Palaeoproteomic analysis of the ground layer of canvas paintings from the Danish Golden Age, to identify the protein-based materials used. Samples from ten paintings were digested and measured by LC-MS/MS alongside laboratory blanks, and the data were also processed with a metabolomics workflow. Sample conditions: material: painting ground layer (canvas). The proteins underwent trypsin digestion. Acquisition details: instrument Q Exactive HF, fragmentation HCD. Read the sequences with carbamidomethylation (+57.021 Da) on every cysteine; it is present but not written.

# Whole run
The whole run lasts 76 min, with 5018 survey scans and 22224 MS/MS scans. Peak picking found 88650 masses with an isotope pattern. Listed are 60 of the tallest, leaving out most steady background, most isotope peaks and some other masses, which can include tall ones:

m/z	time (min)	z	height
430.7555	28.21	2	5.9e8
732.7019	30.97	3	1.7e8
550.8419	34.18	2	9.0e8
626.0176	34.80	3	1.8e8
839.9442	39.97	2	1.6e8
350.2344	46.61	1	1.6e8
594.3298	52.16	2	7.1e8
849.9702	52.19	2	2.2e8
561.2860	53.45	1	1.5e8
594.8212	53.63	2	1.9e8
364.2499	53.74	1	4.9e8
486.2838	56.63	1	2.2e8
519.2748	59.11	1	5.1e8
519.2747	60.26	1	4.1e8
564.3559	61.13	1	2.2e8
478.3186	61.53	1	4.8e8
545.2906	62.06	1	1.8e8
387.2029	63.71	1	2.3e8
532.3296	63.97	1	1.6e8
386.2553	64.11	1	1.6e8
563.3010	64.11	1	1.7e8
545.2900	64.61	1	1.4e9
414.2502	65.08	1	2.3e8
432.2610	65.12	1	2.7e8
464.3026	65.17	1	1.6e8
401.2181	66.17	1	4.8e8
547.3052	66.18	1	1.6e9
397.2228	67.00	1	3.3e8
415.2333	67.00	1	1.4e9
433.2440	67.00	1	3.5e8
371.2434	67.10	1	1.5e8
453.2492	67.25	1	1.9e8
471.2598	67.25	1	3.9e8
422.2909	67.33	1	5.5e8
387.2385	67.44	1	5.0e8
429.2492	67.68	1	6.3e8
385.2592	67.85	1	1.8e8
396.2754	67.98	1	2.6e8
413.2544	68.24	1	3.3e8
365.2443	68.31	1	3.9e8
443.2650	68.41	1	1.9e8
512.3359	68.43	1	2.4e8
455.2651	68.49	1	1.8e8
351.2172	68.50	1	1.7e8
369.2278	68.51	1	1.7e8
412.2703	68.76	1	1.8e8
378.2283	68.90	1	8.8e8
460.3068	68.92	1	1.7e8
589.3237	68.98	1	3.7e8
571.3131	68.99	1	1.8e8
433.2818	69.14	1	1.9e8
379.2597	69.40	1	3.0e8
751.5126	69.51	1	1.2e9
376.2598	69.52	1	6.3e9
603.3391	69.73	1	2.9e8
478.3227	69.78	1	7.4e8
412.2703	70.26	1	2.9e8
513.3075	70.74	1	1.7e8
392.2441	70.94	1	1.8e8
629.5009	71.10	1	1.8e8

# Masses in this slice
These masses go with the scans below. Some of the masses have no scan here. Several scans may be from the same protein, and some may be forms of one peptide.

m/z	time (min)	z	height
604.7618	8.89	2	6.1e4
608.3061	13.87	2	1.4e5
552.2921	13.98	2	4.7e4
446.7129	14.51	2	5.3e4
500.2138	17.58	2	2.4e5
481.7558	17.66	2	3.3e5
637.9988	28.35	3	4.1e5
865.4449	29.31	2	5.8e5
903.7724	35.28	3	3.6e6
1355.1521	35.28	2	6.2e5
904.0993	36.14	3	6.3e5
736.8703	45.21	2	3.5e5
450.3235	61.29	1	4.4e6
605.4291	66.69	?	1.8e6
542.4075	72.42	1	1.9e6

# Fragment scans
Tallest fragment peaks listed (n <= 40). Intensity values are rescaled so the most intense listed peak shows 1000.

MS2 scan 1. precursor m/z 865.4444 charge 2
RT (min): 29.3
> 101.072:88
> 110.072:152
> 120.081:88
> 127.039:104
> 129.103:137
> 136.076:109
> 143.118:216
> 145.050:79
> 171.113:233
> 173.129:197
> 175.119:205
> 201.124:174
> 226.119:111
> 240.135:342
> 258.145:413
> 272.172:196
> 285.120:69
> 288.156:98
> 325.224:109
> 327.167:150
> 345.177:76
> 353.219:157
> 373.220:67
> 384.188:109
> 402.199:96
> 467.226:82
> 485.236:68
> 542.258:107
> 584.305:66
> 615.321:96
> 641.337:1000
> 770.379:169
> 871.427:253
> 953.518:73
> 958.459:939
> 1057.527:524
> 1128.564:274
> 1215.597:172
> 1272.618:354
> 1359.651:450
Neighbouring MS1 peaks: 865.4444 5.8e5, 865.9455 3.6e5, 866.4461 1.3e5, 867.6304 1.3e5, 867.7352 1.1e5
Best match: GISISGSAVSTEPGNTPR
Certainty: confident
Protein: Alpha-amylase/trypsin inhibitor CM1 (P16850, Triticum aestivum)
Annotation: y6 at 641.337, y9 at 958.459, y10 at 1057.527, y14 at 1359.651, b3 at 258.145, y13 at 1272.618, b3-H2O at 240.135, y11 at 1128.564, y8 at 871.427, b2 at 171.113, a2 at 143.118, y1 at 175.119, internal IS-CO at 173.129, y2 at 272.172, internal IS at 201.124, y12 at 1215.597, y7 at 770.379, b4-H2O at 353.219, internal SIS at 288.156, internal PGNTP at 467.226, internal SISG at 345.177, y3 at 373.220, b7-H2O at 584.305

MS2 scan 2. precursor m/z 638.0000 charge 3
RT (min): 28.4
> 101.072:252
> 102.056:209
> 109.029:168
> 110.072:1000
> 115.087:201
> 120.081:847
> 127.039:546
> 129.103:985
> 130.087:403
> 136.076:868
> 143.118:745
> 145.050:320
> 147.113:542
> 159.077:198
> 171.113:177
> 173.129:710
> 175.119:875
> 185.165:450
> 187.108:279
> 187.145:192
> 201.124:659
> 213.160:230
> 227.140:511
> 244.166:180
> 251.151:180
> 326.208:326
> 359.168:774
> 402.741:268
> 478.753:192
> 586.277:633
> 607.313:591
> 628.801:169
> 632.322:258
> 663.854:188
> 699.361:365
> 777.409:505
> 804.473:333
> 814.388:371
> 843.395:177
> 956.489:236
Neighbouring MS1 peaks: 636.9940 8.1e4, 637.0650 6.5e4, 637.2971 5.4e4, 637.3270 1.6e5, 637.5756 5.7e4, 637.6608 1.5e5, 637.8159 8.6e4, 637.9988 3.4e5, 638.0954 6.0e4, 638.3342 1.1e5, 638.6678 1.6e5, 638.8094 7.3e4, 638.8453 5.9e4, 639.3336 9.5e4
Best match: RSDPNSSVLK[+14.0157]DLPGCPR
Certainty: possible
Protein: Alpha-amylase/trypsin inhibitor CM1 (P16850, Triticum aestivum), if the peptide is right
Annotation: y1 at 175.119, b3 at 359.168, y5 at 586.277, b11^2+ at 607.313, y14^2+ at 777.409, y7 at 814.388, y6 at 699.361, precursor-NH3^3+ at 632.322, b9 at 956.489, y8^2+ at 478.753, b12^2+ at 663.854, b8 at 843.395

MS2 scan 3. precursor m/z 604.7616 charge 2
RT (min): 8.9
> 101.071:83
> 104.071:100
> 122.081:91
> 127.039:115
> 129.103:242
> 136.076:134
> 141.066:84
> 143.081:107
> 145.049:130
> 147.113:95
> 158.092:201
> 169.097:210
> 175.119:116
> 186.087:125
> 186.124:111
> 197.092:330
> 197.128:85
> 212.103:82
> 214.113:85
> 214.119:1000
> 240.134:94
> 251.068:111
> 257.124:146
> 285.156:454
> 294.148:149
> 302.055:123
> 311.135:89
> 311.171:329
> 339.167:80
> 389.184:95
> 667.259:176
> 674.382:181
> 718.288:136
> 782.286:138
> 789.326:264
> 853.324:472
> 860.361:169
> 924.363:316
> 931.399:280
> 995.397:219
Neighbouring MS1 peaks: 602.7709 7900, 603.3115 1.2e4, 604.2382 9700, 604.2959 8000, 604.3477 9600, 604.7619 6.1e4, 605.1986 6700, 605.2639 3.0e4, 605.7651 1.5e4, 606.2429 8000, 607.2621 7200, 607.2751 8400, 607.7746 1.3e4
Best match: VNAAADDEEM[+15.9949]K
Certainty: confident
Protein: Purothionin A-1 (THI1.3, P01543, Triticum aestivum) (or a close relative)
Annotation: b2 at 214.119, y7 at 853.324, b3 at 285.156, b2-NH3 at 197.092, y8 at 924.363, y9-CH4SO at 931.399, y7-CH4SO at 789.326, y1-H2O at 129.103, y9 at 995.397, internal NA-CO at 158.092, y5 at 667.259, y8-CH4SO at 860.361, y2 at 294.148, internal NAA at 257.124, y6 at 782.286, y6-CH4SO at 718.288, internal NA at 186.087, a2 at 186.124, internal AA at 143.081, y1 at 147.113, b4-NH3 at 339.167

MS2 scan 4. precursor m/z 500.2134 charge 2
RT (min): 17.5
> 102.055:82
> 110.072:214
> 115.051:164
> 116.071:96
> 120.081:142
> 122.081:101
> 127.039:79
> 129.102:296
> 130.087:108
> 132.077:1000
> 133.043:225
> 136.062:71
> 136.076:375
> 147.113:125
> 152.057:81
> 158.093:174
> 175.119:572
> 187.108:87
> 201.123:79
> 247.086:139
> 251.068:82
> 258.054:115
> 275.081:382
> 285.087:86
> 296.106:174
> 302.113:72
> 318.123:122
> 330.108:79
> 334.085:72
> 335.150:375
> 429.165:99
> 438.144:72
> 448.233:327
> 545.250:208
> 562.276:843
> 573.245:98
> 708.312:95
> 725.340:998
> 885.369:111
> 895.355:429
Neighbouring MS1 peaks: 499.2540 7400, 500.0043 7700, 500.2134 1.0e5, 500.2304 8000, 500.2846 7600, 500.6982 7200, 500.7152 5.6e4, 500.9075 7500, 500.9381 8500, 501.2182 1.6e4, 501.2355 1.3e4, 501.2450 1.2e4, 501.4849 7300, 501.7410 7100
Best match: NCYNLCR
Certainty: confident
Protein: Purothionin A-1 (THI1.3, P01543, Triticum aestivum) (or a close relative)
Annotation: y5 at 725.340, y4 at 562.276, y1 at 175.119, b2 at 275.081, imm. Y at 136.076, y2 at 335.150, y3 at 448.233, imm. C(cam) at 133.043, y4-NH3 at 545.250, y1-NH3 at 158.093, a2 at 247.086, y2-NH3 at 318.123, b2-NH3 at 258.054, y6 at 885.369, y5-NH3 at 708.312, b3 at 438.144

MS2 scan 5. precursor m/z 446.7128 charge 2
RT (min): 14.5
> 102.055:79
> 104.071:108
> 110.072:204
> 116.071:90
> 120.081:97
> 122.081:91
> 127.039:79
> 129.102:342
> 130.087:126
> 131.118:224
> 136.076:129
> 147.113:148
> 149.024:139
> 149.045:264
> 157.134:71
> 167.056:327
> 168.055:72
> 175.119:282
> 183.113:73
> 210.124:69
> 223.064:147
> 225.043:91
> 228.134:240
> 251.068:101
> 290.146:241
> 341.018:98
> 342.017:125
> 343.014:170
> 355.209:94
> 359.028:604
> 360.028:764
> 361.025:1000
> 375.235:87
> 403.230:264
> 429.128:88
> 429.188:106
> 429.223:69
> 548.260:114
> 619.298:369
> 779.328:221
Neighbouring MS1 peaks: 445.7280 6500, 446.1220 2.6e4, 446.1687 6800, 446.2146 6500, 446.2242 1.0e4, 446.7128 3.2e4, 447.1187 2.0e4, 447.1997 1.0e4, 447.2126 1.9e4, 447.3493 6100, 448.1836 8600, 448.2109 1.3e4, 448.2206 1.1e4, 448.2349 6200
Best match: LCANVCR
Certainty: probable
Protein: Purothionin A-1 (THI1.3, P01543, Triticum aestivum)
Annotation: y5 at 619.298, y1 at 175.119, y6 at 779.328, y4 at 548.260

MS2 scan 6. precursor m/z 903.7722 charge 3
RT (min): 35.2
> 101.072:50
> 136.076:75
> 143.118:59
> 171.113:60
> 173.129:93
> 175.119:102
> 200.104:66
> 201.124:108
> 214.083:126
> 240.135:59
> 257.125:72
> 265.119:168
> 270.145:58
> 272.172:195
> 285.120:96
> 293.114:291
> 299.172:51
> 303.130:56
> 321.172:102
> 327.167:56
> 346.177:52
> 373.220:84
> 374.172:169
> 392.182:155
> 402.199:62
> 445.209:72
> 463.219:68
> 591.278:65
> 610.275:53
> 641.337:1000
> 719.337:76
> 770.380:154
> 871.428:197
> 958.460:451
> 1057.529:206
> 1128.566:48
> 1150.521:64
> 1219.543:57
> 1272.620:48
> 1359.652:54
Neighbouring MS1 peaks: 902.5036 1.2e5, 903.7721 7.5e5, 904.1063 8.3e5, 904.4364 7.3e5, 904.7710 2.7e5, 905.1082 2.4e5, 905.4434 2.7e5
Relative to scan 1, this peptide measures about 979.42 Da heavier. The peaks in common include scan 1's y6, y7, y8, y9, y10, y11, y13 and y14. Shifted by that mass: scan 1's b2 to 1150.521 (b10 here).
Best match: EYVAQQTCGISISGSAVSTEPGNTPR
Certainty: confident
Protein: Alpha-amylase/trypsin inhibitor CM1 (P16850, Triticum aestivum)
Annotation: y6 at 641.337, y9 at 958.460, b2 at 293.114, y10 at 1057.529, y8 at 871.428, y2 at 272.172, b3-H2O at 374.172, a2 at 265.119, b3 at 392.182, y7 at 770.380, internal IS at 201.124, y1 at 175.119, y6^2+ at 321.172, internal IS-CO at 173.129, y3 at 373.220, b6 at 719.337, imm. Y at 136.076, b4-H2O at 445.209, internal QQ at 257.125, b4 at 463.219, internal AQ at 200.104, b5 at 591.278, b10 at 1150.521, internal VA at 171.113, internal VA-CO at 143.118, b11-H2O at 1219.543, internal SGSA at 303.130, y14 at 1359.652, internal VAQ at 299.172, imm. Q at 101.072, y11 at 1128.566, y13 at 1272.620

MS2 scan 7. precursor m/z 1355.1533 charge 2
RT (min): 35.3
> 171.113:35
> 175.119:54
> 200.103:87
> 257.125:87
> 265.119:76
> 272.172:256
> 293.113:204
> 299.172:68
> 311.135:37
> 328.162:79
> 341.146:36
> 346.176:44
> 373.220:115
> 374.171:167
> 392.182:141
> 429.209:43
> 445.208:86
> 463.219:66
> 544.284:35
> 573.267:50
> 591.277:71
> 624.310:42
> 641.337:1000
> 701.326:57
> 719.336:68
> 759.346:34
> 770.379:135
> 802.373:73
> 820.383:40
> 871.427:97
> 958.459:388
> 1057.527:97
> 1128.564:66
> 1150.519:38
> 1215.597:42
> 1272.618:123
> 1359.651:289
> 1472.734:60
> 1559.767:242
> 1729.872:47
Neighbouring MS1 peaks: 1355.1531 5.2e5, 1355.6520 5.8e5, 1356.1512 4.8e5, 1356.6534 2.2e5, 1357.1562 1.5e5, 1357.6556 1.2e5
Same neutral mass as scan 6, in a different charge state and at about the same time. Shared peaks include that scan's y6, y7, y8, y9, y10, y11, y13 and y14.
Best match: EYVAQQTCGISISGSAVSTEPGNTPR
Certainty: confident
Protein: Alpha-amylase/trypsin inhibitor CM1 (P16850, Triticum aestivum)
Annotation: y6 at 641.337, y9 at 958.459, y14 at 1359.651, y2 at 272.172, y16 at 1559.767, b2 at 293.113, b3-H2O at 374.171, b3 at 392.182, y7 at 770.379, y13 at 1272.618, y3 at 373.220, y8 at 871.427, y10 at 1057.527, internal QQ at 257.125, internal AQ at 200.103, b4-H2O at 445.208, internal AQQ at 328.162, a2 at 265.119, b7-H2O at 802.373, b5 at 591.277, internal VAQ at 299.172, b6 at 719.336, y11 at 1128.564, b4 at 463.219, y15 at 1472.734, b6-H2O at 701.326, y1 at 175.119, b5-H2O at 573.267, y18 at 1729.872, internal AQQT at 429.209, y6-NH3 at 624.310, y12 at 1215.597, b7 at 820.383, b10 at 1150.519, internal VA at 171.113, y5 at 544.284

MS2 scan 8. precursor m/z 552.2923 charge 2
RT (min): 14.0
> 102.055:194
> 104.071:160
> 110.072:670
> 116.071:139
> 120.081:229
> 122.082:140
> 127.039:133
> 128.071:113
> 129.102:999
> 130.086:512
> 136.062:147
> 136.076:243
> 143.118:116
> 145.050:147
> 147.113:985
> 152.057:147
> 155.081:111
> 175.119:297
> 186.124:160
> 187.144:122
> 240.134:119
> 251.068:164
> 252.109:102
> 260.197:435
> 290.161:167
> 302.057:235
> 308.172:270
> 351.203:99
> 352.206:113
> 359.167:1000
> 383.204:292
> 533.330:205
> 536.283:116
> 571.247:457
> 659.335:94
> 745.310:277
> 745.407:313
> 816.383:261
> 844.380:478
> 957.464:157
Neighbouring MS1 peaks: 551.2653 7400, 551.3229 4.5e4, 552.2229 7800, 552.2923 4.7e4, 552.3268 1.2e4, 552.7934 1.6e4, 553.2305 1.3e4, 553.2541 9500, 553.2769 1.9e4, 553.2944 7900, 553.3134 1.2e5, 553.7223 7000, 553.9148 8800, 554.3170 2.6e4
Best match: RSDPN[+0.9840]SSVLK
Certainty: confident
Protein: Alpha-amylase/trypsin inhibitor CM1 (P16850, Triticum aestivum)
Annotation: b3 at 359.167, y1-H2O at 129.102, y1 at 147.113, y1-NH3 at 130.086, b8 at 844.380, b5 at 571.247, y2 at 260.197, y7 at 745.407, b7 at 745.310, a8 at 816.383, y5 at 533.330, b9 at 957.464

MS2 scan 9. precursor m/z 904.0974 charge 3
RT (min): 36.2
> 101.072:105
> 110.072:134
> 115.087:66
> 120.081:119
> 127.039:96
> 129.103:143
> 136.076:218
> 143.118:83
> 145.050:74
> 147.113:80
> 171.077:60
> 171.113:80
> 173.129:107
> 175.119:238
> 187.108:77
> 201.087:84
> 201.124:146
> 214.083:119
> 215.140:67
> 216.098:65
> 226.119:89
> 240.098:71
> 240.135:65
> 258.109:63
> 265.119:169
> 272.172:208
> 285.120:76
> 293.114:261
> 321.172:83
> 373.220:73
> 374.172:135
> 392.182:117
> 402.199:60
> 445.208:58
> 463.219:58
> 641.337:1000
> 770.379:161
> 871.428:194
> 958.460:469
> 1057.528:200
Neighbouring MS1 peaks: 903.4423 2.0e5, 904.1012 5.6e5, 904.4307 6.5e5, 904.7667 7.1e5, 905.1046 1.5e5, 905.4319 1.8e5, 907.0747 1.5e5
Best match: EYVAQQ[+0.9840]TCGISISGSAVSTEPGNTPR
Certainty: possible
Other possibilities: EYVAQ[+0.9840]QTCGISISGSAVSTEPGNTPR - unlikely; EYVAQQTCGISISGSAVSTEPGNTPR as its M+1 isotope - unlikely
Protein: Alpha-amylase/trypsin inhibitor CM1 (P16850, Triticum aestivum)
Annotation (best match): y6 at 641.337, y9 at 958.460, b2 at 293.114, y1 at 175.119, imm. Y at 136.076, y2 at 272.172, y10 at 1057.528, y8 at 871.428, a2 at 265.119, y7 at 770.379, internal IS at 201.124, b3-H2O at 374.172, b3 at 392.182, internal IS-CO at 173.129, imm. Q at 101.072, y6^2+ at 321.172, internal VA-CO at 143.118, internal VA at 171.113, internal VS at 187.108, y3 at 373.220, internal NT at 216.098, internal QQ[+0.9840] at 258.109, b4-H2O at 445.208, b4 at 463.219

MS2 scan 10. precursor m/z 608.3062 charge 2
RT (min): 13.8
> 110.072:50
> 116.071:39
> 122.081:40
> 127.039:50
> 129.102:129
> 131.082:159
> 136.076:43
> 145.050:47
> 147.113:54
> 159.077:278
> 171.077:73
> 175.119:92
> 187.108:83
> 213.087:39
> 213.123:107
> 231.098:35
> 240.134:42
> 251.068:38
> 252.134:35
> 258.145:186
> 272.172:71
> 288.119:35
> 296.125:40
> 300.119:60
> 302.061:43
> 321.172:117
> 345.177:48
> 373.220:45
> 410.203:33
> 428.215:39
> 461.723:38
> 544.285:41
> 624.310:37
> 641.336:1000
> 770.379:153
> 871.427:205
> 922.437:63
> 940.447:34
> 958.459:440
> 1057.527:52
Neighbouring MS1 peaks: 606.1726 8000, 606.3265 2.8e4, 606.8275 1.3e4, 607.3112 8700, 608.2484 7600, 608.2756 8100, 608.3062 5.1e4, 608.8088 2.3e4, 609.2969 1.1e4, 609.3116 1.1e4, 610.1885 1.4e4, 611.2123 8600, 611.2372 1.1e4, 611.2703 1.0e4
Compared with scan 1, the neutral mass is about 514.28 Da lighter. The peaks in common include that scan's y1, y2, y3, y6, y7, y8, y9 and y10.
Best match: SAVSTEPGNTPR
Certainty: confident
Protein: Alpha-amylase/trypsin inhibitor CM1 (P16850, Triticum aestivum)
Annotation: y6 at 641.336, y9 at 958.459, b2 at 159.077, y8 at 871.427, b3 at 258.145, a2 at 131.082, y7 at 770.379, y6^2+ at 321.172, y1 at 175.119, internal VS at 187.108, y2 at 272.172, y10 at 1057.527, b4 at 345.177, y3 at 373.220, b3-H2O at 240.134, y5 at 544.285, b5-H2O at 428.215, internal TE-H2O at 213.087, y6-NH3 at 624.310, internal TE at 231.098, y9-H2O at 940.447

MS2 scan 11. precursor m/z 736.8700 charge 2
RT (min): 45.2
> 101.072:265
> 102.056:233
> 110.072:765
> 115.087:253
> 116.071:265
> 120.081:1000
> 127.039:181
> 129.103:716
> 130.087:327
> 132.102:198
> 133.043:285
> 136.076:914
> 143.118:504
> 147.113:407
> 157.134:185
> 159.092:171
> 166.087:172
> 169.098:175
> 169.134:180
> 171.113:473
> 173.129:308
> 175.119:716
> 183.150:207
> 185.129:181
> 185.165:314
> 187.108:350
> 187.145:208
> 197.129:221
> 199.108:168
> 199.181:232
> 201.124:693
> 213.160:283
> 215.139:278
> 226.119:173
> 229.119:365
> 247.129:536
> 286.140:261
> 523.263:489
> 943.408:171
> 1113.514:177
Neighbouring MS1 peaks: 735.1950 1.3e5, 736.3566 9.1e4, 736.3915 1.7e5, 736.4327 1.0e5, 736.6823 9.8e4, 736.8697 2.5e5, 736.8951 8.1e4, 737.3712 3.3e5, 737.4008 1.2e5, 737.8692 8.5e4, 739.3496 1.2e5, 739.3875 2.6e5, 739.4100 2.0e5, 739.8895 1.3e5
Best match: TVHNAPYCLGLDI
Certainty: confident
Protein: Alpha-amylase/trypsin inhibitor CM1 (P16850, Triticum aestivum) (or a close relative)
Annotation: imm. Y at 136.076, imm. H at 110.072, b2 at 201.124, y2 at 247.129, b5 at 523.263, y2-H2O at 229.119, a2 at 173.129, imm. C(cam) at 133.043, internal GLD at 286.140, y1 at 132.102, b10 at 1113.514, b8 at 943.408

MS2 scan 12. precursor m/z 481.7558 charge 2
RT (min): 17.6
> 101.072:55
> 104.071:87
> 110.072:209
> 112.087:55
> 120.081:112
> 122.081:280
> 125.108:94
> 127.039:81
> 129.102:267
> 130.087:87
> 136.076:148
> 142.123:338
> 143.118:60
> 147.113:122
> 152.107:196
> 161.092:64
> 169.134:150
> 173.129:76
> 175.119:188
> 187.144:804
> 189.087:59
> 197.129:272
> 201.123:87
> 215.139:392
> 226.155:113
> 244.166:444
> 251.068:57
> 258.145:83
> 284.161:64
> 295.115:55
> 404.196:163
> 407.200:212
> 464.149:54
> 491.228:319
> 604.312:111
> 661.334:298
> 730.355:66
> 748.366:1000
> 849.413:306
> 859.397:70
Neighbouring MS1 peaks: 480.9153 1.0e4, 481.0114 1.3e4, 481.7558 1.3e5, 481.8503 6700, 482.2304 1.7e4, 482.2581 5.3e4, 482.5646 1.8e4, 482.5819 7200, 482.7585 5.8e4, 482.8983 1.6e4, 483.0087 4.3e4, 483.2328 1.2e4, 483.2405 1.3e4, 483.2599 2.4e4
Best match: LTSGLSCPK
Certainty: confident
Protein: Purothionin A-1 (THI1.3, P01543, Triticum aestivum) (or a close relative)
Annotation: y7 at 748.366, a2 at 187.144, y2 at 244.166, b2 at 215.139, y4 at 491.228, y8 at 849.413, y6 at 661.334, b2-H2O at 197.129, y1-H2O at 129.102, y3 at 404.196, y1 at 147.113, y2-H2O at 226.155, y5 at 604.312, internal LS at 201.123, y1-NH3 at 130.087, internal SGL at 258.145, internal LS-CO at 173.129, y7-H2O at 730.355, b3-H2O at 284.161, internal TS-CO at 161.092, internal TS at 189.087

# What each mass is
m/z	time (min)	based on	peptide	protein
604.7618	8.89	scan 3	VNAAADDEEM[+15.9949]K	THI1.3 (or a close relative)
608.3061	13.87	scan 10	SAVSTEPGNTPR	Alpha-amylase/trypsin inhibitor CM1 (P16850)
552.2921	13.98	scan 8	RSDPN[+0.9840]SSVLK	Alpha-amylase/trypsin inhibitor CM1 (P16850)
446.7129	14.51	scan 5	LCANVCR	THI1.3
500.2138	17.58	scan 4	NCYNLCR	THI1.3 (or a close relative)
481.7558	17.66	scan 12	LTSGLSCPK	THI1.3 (or a close relative)
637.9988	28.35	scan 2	RSDPNSSVLK[+14.0157]DLPGCPR (only a guess)	Alpha-amylase/trypsin inhibitor CM1 (P16850), if the peptide is right
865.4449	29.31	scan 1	GISISGSAVSTEPGNTPR	Alpha-amylase/trypsin inhibitor CM1 (P16850)
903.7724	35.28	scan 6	EYVAQQTCGISISGSAVSTEPGNTPR	Alpha-amylase/trypsin inhibitor CM1 (P16850)
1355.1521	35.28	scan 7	EYVAQQTCGISISGSAVSTEPGNTPR	Alpha-amylase/trypsin inhibitor CM1 (P16850)
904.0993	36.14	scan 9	EYVAQQ[+0.9840]TCGISISGSAVSTEPGNTPR (modification uncertain)	Alpha-amylase/trypsin inhibitor CM1 (P16850)
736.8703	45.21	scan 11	TVHNAPYCLGLDI	Alpha-amylase/trypsin inhibitor CM1 (P16850) (or a close relative)
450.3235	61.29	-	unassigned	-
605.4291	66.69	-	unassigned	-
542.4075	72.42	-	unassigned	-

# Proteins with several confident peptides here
- Scans 1, 6, 7, 8, 9, 10 and 11: 5 peptides of Alpha-amylase/trypsin inhibitor CM1 (P16850, Triticum aestivum). These scans cover residues 46-71, 97-106 and 133-145 of its 145 residues. 1 of the peptides could also come from a close relative. Scan 2 may belong here too.
- Scans 3, 4, 5 and 12: 4 peptides of Purothionin A-1 (THI1.3, P01543, Triticum aestivum). These scans cover residues 38-44, 51-57, 60-68 and 101-111 of its 136 residues. 3 of the peptides could also come from a close relative.